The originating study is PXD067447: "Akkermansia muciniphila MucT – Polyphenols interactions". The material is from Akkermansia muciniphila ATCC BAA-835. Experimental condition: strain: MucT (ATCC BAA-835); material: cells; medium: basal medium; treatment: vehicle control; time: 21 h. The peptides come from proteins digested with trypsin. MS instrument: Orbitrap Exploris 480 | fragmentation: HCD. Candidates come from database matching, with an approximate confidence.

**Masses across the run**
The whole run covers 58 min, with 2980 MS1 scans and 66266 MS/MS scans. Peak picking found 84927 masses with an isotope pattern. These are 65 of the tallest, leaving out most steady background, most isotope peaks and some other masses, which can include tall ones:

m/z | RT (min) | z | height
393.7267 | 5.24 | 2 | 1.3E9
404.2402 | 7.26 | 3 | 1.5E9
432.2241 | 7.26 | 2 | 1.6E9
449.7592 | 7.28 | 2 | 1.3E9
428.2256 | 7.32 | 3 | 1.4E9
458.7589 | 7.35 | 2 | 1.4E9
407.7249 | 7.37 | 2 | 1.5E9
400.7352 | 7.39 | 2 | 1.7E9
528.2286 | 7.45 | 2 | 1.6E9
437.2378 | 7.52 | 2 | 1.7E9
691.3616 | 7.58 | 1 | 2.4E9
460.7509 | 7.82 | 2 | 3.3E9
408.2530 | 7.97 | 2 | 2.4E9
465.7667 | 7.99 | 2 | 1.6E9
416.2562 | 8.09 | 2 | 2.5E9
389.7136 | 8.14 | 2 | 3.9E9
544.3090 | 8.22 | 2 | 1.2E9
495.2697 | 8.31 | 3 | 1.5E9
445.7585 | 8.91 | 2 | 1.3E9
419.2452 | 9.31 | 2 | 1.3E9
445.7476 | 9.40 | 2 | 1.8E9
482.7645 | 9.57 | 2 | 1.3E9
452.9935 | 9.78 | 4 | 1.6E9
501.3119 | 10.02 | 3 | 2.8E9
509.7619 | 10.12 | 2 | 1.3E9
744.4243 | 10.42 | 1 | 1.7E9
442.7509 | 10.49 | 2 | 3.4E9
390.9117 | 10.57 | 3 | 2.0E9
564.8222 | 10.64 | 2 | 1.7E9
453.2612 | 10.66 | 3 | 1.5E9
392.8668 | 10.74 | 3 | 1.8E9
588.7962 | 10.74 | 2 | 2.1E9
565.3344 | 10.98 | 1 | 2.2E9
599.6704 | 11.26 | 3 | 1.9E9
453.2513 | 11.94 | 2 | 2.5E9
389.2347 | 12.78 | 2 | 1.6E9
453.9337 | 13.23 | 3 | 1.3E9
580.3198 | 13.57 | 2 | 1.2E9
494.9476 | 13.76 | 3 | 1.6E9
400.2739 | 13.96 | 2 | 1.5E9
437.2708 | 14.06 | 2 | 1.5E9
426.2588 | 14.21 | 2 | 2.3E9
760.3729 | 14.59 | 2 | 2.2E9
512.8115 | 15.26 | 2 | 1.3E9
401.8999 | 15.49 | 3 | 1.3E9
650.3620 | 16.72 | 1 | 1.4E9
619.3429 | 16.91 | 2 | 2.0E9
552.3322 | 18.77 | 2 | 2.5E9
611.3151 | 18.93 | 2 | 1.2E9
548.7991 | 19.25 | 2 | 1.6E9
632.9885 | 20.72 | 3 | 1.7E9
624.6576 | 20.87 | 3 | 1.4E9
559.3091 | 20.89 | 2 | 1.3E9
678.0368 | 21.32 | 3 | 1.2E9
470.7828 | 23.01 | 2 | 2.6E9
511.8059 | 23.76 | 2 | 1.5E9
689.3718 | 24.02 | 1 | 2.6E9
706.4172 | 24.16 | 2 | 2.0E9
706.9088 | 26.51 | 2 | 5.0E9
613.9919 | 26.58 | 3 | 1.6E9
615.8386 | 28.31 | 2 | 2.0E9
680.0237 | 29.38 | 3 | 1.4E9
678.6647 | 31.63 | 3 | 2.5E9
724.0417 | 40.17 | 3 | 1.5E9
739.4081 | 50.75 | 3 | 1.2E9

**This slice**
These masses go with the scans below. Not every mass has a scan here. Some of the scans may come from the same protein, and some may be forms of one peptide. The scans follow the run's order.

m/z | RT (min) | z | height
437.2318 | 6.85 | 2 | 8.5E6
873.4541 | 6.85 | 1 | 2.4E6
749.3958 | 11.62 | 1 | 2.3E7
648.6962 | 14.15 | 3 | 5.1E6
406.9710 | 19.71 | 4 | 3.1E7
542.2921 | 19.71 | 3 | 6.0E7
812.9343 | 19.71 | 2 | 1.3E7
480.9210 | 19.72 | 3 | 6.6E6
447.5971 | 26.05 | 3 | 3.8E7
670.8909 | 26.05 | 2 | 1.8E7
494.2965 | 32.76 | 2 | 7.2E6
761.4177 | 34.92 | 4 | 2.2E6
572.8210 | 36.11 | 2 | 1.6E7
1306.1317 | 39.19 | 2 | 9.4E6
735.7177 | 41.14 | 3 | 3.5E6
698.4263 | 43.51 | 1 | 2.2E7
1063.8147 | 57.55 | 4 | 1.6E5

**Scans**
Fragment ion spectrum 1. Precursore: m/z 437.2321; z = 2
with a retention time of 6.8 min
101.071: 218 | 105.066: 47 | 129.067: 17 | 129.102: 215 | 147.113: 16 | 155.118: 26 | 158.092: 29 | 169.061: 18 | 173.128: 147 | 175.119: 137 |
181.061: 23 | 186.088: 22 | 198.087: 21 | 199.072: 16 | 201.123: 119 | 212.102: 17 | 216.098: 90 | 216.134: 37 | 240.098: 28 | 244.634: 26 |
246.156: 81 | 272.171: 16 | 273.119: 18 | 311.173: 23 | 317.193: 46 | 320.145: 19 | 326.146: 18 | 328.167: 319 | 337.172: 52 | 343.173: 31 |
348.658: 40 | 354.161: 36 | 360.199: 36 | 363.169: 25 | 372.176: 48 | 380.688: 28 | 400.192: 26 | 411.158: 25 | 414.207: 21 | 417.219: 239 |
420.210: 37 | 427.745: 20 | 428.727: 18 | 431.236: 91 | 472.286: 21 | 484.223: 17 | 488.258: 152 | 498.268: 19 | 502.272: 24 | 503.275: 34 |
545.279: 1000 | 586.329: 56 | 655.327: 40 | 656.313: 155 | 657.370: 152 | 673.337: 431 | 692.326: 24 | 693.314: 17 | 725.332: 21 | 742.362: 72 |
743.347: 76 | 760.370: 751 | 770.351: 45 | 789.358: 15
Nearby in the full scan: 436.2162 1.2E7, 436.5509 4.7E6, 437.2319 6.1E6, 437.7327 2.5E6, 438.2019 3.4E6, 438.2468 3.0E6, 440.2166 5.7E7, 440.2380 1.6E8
Best match: ISQGAGNAR
Estimated probability: 99%
Protein: DNA mismatch repair protein MutS (mutS, B2UMX9)
Ions assigned:
175.119  y1
246.156  y2
360.199  y3
417.219  y4
488.258  y5
244.634  y5^2+
545.279  y6
673.337  y7
337.172  y7^2+
760.370  y8
380.688  y8^2+
201.123  b2
158.092  y1-17
343.173  y3-17
400.192  y4-17
656.313  y7-17
742.362  y8-18
743.347  y8-17
372.176  y8-17^2+
311.173  b3-18
173.128  a2
129.067  GA internal
186.088  QG internal
198.087  SQ-18 internal
216.098  SQ internal
273.119  SQG internal
101.071  immonium Q

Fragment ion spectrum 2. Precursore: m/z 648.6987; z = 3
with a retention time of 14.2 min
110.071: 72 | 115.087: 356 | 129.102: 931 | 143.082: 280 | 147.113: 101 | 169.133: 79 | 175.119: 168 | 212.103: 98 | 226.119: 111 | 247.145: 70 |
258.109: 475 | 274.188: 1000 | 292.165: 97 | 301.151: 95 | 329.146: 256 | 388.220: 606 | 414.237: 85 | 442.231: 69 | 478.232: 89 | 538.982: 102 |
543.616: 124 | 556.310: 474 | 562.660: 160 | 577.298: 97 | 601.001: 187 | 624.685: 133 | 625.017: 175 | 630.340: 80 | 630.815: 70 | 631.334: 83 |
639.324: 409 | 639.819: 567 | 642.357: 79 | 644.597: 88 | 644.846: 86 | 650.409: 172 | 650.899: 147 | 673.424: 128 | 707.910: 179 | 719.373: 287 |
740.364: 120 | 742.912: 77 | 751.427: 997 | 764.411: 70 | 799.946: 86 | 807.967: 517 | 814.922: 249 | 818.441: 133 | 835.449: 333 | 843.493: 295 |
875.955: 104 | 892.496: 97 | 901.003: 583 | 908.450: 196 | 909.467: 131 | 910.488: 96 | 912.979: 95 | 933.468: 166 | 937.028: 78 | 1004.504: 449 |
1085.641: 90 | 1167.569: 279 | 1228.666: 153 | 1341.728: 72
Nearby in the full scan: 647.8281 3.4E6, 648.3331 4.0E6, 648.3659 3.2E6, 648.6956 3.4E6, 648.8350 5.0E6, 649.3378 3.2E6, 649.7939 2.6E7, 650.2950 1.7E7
Best match: unassigned
Several fragments fit a peptide of similar m/z: KYADVYPAPGSK [z=2] - y1 147.113, b2 292.165, y4 388.220, b4 478.232, y6 556.310, b5 577.298, y7 719.373, b6 740.364, y8 818.441, b8 908.450, y9 933.468, y10 1004.504, y11 1167.569

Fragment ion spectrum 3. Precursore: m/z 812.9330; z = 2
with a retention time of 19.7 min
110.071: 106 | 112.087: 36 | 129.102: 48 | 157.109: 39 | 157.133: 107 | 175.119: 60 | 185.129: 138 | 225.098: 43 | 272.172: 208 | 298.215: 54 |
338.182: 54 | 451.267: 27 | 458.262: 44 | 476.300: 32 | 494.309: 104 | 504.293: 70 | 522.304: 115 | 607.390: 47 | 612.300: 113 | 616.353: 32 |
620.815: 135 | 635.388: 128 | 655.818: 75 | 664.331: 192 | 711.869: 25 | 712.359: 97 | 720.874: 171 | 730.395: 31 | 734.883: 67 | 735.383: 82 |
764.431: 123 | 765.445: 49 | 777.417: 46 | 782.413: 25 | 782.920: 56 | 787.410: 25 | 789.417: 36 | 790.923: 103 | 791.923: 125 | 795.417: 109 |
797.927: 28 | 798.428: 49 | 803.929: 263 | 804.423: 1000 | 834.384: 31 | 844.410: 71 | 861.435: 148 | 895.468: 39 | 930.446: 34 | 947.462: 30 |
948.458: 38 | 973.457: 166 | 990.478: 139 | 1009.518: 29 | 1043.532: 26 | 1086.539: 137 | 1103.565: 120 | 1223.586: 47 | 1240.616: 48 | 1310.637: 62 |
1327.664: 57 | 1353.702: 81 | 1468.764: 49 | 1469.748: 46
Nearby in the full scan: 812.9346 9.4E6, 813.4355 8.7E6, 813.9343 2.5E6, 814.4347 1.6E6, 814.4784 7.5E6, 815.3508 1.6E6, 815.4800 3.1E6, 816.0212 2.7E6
Best match: AILSHLEMNSTRPR
Estimated probability: 99%
Protein: DNA mismatch repair protein MutS (mutS, B2UMX9)
Ions assigned:
175.119  y1
272.172  y2
616.353  y5
730.395  y6
861.435  y7
990.478  y8
1103.565  y9
1240.616  y10
620.815  y10^2+
1327.664  y11
664.331  y11^2+
720.874  y12^2+
777.417  y13^2+
185.129  b2
298.215  b3
522.304  b5
635.388  b6
764.431  b7
895.468  b8
1009.518  b9
1353.702  b12
157.109  y1-18
844.410  y7-17
973.457  y8-17
1086.539  y9-17
1223.586  y10-17
612.300  y10-17^2+
1310.637  y11-17
655.818  y11-17^2+
711.869  y12-18^2+
712.359  y12-17^2+
504.293  b5-18
157.133  a2
494.309  a5
607.390  a6
803.929  parent-18^2+
804.423  parent-17^2+
225.098  SH internal
338.182  LSH internal
451.267  ILSH internal
110.071  immonium H
112.087  immonium R-17

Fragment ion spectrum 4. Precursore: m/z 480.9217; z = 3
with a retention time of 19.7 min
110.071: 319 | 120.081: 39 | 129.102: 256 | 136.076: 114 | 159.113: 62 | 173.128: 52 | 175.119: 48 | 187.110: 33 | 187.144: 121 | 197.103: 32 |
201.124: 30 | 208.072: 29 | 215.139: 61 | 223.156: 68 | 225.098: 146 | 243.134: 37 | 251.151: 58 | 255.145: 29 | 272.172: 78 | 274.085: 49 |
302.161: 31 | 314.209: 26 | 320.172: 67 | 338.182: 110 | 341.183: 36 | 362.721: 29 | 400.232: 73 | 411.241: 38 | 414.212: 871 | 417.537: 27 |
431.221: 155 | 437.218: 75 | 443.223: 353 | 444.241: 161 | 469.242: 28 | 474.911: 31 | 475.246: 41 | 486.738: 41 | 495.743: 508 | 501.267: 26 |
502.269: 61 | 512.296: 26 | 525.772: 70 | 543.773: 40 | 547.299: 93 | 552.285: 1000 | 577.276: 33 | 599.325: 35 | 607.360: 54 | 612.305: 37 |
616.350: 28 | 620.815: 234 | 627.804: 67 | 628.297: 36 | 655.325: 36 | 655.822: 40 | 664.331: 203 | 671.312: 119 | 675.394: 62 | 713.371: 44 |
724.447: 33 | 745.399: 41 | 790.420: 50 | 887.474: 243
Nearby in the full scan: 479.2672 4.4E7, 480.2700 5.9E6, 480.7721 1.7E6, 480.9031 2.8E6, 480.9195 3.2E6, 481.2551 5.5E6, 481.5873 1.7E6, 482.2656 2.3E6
Relative to scan 3, this peptide measures about 184.11 Da lighter. The two peak together, so the shorter may have broken off the longer in the ion source. Shared peaks include scan 3's y1, y2, y5, y10^2+ and y11^2+.
Best match: LSHLEMNSTRPR
Estimated probability: 99%
Protein: DNA mismatch repair protein MutS (mutS, B2UMX9)
Ions assigned:
175.119  y1
272.172  y2
616.350  y5
431.221  y7^2+
495.743  y8^2+
552.285  y9^2+
620.815  y10^2+
414.212  y10^3+
664.331  y11^2+
443.223  y11^3+
201.124  b2
338.182  b3
255.145  y2-17
512.296  y4-17
599.325  y5-17
713.371  y6-17
486.738  y8-18^2+
543.773  y9-17^2+
612.305  y10-17^2+
655.325  y11-18^2+
655.822  y11-17^2+
320.172  b3-18
173.128  a2
474.911  parent-18^3+
475.246  parent-17^3+
197.103  SH-28 internal
215.139  LE-28 internal
223.156  HL-28 internal
225.098  SH internal
243.134  LE internal
251.151  HL internal
110.071  immonium H

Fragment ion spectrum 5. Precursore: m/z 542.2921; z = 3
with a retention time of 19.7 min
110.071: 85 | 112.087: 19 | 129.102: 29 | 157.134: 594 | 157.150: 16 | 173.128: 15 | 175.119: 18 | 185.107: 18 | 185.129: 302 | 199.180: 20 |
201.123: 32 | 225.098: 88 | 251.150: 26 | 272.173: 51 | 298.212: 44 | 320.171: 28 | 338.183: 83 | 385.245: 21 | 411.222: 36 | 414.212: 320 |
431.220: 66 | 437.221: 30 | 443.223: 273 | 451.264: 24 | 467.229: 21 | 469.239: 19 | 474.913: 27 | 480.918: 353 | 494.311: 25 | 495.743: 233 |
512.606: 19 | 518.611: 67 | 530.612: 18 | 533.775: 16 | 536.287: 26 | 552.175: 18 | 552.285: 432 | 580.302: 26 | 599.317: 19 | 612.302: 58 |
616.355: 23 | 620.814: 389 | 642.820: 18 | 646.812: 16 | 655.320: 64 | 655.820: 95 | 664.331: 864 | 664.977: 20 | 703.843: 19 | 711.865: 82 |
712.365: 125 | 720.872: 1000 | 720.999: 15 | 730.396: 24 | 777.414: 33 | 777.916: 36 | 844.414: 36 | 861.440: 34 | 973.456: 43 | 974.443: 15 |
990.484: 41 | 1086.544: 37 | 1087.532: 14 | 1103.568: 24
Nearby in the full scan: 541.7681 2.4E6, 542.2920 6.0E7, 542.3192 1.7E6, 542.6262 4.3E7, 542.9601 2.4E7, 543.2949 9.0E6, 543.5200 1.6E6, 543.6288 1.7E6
The same neutral mass as scan 3, in a different charge state and at about the same time. Recurring here: that scan's y6, y7, y8, y9, y10^2+, y11^2+, y12^2+ and y13^2+.
Best match: AILSHLEMNSTRPR
Estimated probability: 99%
Protein: DNA mismatch repair protein MutS (mutS, B2UMX9)
Ions assigned:
175.119  y1
272.173  y2
616.355  y5
730.396  y6
861.440  y7
431.220  y7^2+
990.484  y8
495.743  y8^2+
1103.568  y9
552.285  y9^2+
620.814  y10^2+
664.331  y11^2+
443.223  y11^3+
720.872  y12^2+
480.918  y12^3+
777.414  y13^2+
518.611  y13^3+
185.129  b2
298.212  b3
385.245  b4
844.414  y7-17
973.456  y8-17
1086.544  y9-17
612.302  y10-17^2+
655.320  y11-18^2+
655.820  y11-17^2+
711.865  y12-18^2+
712.365  y12-17^2+
157.134  a2
536.287  parent-18^3+
173.128  LS-28 internal
201.123  LS internal
225.098  SH internal
251.150  HL internal
320.171  LSH-18 internal
338.183  LSH internal
451.264  ILSH internal
467.229  SHLE internal
110.071  immonium H
112.087  immonium R-17
777.916  y13^2+ M+1

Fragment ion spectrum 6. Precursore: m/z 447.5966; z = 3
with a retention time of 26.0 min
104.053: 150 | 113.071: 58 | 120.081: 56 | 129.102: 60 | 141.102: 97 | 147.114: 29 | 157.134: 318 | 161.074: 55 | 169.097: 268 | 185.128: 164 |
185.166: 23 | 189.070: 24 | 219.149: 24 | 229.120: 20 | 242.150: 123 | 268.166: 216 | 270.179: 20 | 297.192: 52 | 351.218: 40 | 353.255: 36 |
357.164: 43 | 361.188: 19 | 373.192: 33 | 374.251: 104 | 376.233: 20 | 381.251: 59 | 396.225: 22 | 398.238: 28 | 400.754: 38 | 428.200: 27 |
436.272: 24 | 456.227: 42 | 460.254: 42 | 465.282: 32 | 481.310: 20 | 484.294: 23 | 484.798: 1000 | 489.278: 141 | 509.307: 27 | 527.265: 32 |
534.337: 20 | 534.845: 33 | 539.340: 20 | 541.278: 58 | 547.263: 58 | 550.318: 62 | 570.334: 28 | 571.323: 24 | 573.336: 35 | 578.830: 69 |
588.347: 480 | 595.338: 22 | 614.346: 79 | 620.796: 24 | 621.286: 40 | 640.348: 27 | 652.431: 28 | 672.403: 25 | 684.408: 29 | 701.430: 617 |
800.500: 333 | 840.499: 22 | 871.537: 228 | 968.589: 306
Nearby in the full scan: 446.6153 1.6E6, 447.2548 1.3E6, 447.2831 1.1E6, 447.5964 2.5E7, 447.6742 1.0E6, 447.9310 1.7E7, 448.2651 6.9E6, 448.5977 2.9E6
Best match: LAGMPAVIVDRAK
Estimated probability: 99%
Protein: DNA mismatch repair protein MutS (mutS, B2UMX9)
Ions assigned:
147.114  y1
374.251  y3
489.278  y4
588.347  y5
701.430  y6
351.218  y6^2+
800.500  y7
400.754  y7^2+
871.537  y8
436.272  y8^2+
968.589  y9
484.798  y9^2+
550.318  y10^2+
578.830  y11^2+
614.346  y12^2+
185.128  b2
242.150  b3
373.192  b4
541.278  b6
640.348  b7
129.102  y1-18
570.334  y5-18
571.323  y5-17
684.408  y6-17
157.134  a2
141.102  PA-28 internal
161.074  GM-28 internal
169.097  PA internal
189.070  GM internal
268.166  PAV internal
381.251  PAVI internal
104.053  immonium M

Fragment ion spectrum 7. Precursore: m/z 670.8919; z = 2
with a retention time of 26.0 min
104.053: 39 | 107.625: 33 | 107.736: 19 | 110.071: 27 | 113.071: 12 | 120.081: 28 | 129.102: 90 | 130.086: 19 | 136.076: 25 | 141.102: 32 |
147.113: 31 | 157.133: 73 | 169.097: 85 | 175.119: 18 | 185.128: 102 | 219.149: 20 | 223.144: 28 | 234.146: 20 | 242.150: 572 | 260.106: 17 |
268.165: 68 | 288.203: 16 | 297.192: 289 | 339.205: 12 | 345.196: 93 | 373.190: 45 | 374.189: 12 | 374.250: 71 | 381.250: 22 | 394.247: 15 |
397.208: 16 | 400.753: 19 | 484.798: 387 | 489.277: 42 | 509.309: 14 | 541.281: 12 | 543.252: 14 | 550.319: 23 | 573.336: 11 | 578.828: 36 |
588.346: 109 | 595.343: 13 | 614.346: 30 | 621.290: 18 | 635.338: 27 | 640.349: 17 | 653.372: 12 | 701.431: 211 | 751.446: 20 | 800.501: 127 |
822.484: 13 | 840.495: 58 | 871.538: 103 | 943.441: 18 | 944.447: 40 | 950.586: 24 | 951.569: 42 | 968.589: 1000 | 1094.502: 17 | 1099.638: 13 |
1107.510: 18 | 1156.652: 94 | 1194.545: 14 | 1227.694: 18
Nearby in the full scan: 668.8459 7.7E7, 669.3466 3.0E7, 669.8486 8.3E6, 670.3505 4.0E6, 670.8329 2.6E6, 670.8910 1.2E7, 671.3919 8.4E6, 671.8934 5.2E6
The same neutral mass as scan 6, in a different charge state and at about the same time. Shared peaks include that scan's y7, y7^2+, y8, y9, y9^2+, y10^2+, y11^2+ and y12^2+.
Best match: LAGMPAVIVDRAK
Estimated probability: 99%
Protein: DNA mismatch repair protein MutS (mutS, B2UMX9)
Ions assigned:
147.113  y1
374.250  y3
489.277  y4
588.346  y5
701.431  y6
800.501  y7
400.753  y7^2+
871.538  y8
968.589  y9
484.798  y9^2+
1099.638  y10
550.319  y10^2+
1156.652  y11
578.828  y11^2+
1227.694  y12
614.346  y12^2+
185.128  b2
242.150  b3
373.190  b4
541.281  b6
640.349  b7
129.102  y1-18
130.086  y1-17
950.586  y9-18
951.569  y9-17
157.133  a2
345.196  a4
141.102  PA-28 internal
169.097  PA internal
260.106  AGM internal
268.165  PAV internal
381.250  PAVI internal
595.343  PAVIVD internal
104.053  immonium M

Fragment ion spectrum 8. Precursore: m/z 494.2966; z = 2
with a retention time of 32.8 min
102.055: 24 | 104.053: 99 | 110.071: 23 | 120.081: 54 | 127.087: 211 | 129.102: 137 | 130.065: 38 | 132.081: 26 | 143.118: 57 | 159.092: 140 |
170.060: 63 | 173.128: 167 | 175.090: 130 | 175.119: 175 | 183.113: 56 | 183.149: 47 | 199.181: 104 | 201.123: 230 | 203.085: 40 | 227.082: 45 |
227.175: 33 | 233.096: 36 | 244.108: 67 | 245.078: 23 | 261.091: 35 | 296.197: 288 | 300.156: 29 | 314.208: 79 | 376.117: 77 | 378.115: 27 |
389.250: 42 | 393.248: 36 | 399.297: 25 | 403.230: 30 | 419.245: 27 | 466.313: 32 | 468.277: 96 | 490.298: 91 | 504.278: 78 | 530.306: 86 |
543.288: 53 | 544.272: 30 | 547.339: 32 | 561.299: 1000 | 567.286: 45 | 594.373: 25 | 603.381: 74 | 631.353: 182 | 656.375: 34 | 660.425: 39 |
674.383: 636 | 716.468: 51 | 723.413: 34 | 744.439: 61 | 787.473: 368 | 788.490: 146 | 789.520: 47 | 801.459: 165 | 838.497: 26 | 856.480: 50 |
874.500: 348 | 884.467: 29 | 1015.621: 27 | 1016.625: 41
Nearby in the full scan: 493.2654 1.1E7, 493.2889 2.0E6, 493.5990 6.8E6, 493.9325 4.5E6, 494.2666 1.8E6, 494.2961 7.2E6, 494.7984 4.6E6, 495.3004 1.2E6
Best match: LSLLGTLDR
Estimated probability: 99%
Protein: DNA mismatch repair protein MutS (mutS, B2UMX9)
Ions assigned:
175.119  y1
403.230  y3
504.278  y4
561.299  y5
674.383  y6
787.473  y7
874.500  y8
201.123  b2
314.208  b3
543.288  y5-18
544.272  y5-17
656.375  y6-18
183.113  b2-18
296.197  b3-18
173.128  a2
199.181  LL-28 internal
227.175  LL internal

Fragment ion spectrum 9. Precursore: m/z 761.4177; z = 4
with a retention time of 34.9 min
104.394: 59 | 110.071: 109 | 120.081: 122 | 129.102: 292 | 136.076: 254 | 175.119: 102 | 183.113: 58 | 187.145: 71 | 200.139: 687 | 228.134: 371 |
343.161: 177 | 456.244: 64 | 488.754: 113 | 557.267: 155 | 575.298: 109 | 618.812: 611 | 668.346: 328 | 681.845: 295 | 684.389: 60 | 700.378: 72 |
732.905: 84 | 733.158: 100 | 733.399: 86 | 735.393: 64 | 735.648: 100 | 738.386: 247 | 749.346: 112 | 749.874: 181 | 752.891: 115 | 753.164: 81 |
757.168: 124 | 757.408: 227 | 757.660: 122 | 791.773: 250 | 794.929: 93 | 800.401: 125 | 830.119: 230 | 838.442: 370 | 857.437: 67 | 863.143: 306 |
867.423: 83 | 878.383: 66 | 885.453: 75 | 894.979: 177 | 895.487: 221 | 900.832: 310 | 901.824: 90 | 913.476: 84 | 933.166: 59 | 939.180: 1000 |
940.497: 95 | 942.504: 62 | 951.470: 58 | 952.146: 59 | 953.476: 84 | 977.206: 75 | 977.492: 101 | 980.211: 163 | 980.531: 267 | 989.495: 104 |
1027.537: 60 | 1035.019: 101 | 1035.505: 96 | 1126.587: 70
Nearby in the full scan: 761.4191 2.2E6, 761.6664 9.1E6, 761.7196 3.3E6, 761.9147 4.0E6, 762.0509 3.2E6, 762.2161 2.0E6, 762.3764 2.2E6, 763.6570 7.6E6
Best match: NLDLVDSRGGVKLSLLGTLDRTSTPMGAR
Estimated probability: 99%
Protein: DNA mismatch repair protein MutS (mutS, B2UMX9)
Ions assigned:
175.119  y1
488.754  y9^2+
681.845  y13^2+
738.386  y14^2+
794.929  y15^2+
838.442  y16^2+
894.979  y17^2+
791.773  y23^3+
830.119  y24^3+
863.143  y25^3+
900.832  y26^3+
939.180  y27^3+
732.905  y28^4+
228.134  b2
343.161  b3
456.244  b4
913.476  b8
1126.587  b11
684.389  b13^2+
933.166  b27^3+
953.476  b9-17
200.139  a2
733.158  y28^4+ M+1
895.487  y17^2+ M+1

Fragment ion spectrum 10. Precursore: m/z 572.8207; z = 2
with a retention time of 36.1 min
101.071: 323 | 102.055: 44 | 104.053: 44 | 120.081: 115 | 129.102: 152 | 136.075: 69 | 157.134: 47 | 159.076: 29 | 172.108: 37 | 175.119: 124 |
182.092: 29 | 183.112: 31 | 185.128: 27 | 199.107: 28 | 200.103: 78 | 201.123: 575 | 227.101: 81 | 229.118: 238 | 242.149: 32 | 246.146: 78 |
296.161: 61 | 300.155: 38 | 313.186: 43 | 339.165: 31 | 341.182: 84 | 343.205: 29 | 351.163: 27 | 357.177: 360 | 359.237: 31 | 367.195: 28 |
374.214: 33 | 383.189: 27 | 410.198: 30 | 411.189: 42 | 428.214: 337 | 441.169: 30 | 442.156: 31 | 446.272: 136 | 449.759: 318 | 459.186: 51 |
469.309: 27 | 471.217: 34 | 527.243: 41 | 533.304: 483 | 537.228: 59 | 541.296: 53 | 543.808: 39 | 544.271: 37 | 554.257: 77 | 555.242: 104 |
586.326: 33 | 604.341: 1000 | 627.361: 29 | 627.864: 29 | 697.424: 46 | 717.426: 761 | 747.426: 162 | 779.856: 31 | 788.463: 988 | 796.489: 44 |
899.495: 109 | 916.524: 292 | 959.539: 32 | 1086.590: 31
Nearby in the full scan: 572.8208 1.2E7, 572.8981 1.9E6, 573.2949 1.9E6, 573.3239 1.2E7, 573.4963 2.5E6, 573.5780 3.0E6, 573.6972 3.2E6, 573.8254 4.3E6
Best match: DLQALASSLAR
Estimated probability: 98%
Protein: DNA mismatch repair protein MutS (mutS, B2UMX9)
Ions assigned:
175.119  y1
359.237  y3
446.272  y4
533.304  y5
604.341  y6
717.426  y7
788.463  y8
916.524  y9
229.118  b2
357.177  b3
428.214  b4
541.296  b5
586.326  y6-18
449.759  y9-18^2+
339.165  b3-18
411.189  b4-17
201.123  a2
157.134  AL-28 internal
159.076  AS internal
172.108  QA-28 internal
185.128  AL internal
200.103  QA internal
242.149  LQ internal
313.186  LQA internal
101.071  immonium Q

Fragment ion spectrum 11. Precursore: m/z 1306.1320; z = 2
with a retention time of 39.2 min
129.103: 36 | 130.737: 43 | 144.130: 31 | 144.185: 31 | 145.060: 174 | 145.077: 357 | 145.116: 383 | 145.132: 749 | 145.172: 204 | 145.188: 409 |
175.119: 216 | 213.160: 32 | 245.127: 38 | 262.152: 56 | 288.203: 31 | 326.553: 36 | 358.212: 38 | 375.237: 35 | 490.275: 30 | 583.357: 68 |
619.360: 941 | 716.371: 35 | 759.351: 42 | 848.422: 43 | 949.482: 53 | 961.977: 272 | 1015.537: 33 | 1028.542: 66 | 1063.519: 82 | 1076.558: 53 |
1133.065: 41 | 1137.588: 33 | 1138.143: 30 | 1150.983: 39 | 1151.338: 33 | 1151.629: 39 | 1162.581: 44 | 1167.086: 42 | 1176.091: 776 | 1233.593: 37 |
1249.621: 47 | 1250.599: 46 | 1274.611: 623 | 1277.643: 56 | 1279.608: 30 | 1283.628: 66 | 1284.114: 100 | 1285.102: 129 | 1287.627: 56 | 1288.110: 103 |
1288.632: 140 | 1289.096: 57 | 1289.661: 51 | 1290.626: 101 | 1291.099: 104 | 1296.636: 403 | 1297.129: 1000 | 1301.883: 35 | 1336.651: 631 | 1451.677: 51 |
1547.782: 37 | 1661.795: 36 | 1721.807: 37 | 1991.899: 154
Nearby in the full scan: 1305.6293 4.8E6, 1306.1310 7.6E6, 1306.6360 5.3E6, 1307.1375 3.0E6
Best match: unknown
Several fragments fit a peptide of similar m/z: GSDSLVEALRMDSSVNTGGDMLLSR [z=2] - b2 145.060, y1 175.119, y2 262.152, y3 375.237, y5 619.360, b8 759.351, y9 949.482, b10 1028.542, y10 1063.519, y11 1162.581, y12 1249.621, b12 1274.611, y13 1336.651, y14 1451.677, b20 1991.899

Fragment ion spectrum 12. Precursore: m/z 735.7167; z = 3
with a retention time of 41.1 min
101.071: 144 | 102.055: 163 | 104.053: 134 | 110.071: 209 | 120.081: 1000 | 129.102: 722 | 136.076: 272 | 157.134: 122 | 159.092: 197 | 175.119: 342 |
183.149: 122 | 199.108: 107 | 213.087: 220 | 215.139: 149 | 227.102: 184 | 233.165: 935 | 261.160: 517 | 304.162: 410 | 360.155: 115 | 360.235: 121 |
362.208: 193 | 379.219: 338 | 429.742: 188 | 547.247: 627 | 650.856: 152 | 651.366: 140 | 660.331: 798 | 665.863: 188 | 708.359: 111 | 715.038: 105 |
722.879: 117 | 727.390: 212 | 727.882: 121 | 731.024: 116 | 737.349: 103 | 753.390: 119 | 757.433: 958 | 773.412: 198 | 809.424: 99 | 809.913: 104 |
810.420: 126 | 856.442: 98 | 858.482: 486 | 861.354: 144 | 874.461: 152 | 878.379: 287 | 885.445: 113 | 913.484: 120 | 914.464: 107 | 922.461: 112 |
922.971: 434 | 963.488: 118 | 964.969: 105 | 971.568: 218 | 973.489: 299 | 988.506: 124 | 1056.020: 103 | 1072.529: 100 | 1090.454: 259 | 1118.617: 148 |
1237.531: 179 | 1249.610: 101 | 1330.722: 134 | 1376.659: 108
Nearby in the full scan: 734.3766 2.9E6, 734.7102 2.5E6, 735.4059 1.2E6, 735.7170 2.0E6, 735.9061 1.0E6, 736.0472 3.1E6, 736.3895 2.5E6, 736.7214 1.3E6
Best match: FITPELKQMENTILGADER
Estimated probability: 99%
Protein: DNA mismatch repair protein MutS (mutS, B2UMX9)
Ions assigned:
175.119  y1
304.162  y2
547.247  y5
660.331  y6
773.412  y7
874.461  y8
988.506  y9
1376.659  y12
809.424  y14^2+
922.461  y16^2+
261.160  b2
362.208  b3
233.165  a2
101.071  immonium Q
102.055  immonium E
104.053  immonium M
120.081  immonium F

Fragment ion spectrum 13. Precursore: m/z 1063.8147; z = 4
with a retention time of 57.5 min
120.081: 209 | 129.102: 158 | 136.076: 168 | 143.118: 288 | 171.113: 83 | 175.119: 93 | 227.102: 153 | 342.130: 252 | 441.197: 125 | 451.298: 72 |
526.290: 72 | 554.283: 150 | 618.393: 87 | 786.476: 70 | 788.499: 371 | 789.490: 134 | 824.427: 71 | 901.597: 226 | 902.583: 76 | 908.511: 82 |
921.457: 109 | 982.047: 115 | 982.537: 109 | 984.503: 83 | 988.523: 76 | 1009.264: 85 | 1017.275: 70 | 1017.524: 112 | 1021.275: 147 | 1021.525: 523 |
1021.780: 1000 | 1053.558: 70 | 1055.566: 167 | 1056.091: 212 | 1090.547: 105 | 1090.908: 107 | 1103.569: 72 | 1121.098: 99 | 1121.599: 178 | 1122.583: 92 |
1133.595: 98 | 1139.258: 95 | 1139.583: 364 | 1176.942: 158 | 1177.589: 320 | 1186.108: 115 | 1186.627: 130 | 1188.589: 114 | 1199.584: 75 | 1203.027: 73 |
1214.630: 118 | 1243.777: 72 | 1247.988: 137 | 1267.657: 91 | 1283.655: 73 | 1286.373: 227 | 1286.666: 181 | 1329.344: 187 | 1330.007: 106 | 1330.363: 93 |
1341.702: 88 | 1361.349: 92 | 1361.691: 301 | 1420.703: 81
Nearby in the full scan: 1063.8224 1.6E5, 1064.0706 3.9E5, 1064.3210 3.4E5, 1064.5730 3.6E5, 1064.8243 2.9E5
Best match: GLPEDVLLFFRLGDFYEMFFEDAKEASAILGLTLTKR
Estimated probability: 90%
Protein: DNA mismatch repair protein MutS (mutS, B2UMX9)
Ions assigned:
175.119  y1
618.393  y5
788.499  y7
901.597  y8
451.298  y8^2+
1243.777  y12
786.476  y15^2+
908.511  y17^2+
982.047  y18^2+
1055.566  y19^2+
1121.098  y20^2+
1139.258  y29^3+
1176.942  y30^3+
1214.630  y31^3+
1361.349  y35^3+
1021.275  y35^4+
171.113  b2
1283.655  b34^3+
143.118  a2
342.130  PED internal
441.197  PEDV internal
554.283  PEDVL internal
120.081  immonium F
136.076  immonium Y
1021.525  y35^4+ M+1
1021.780  y35^4+ M+2
1121.599  y20^2+ M+1
1139.583  y29^3+ M+1
1361.691  y35^3+ M+1

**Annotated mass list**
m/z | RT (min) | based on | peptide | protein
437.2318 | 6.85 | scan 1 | ISQGAGNAR | mutS
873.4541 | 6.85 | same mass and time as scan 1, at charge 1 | ISQGAGNAR | mutS
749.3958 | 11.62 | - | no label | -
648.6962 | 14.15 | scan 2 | no label | -
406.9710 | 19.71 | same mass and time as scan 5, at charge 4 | AILSHLEMNSTRPR | mutS
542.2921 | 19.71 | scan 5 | AILSHLEMNSTRPR | mutS
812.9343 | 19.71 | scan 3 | AILSHLEMNSTRPR | mutS
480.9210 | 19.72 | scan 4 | LSHLEMNSTRPR | mutS
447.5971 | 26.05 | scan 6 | LAGMPAVIVDRAK | mutS
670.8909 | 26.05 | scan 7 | LAGMPAVIVDRAK | mutS
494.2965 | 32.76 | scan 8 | LSLLGTLDR | mutS
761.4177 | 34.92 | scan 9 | NLDLVDSRGGVKLSLLGTLDRTSTPMGAR | mutS
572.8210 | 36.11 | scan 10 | DLQALASSLAR | mutS
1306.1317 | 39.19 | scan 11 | no label | -
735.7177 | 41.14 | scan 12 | FITPELKQMENTILGADER | mutS
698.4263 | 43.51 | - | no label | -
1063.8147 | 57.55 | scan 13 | GLPEDVLLFFRLGDFYEMFFEDAKEASAILGLTLTKR | mutS

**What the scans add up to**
- Scans 1, 3, 4, 5, 6, 7, 8, 9, 10, 12 and 13: 9 peptides of DNA mismatch repair protein MutS (mutS, B2UMX9). These scans cover residues 11-47, 257-285, 338-357, 486-504 and 765-791 of its 823 residues.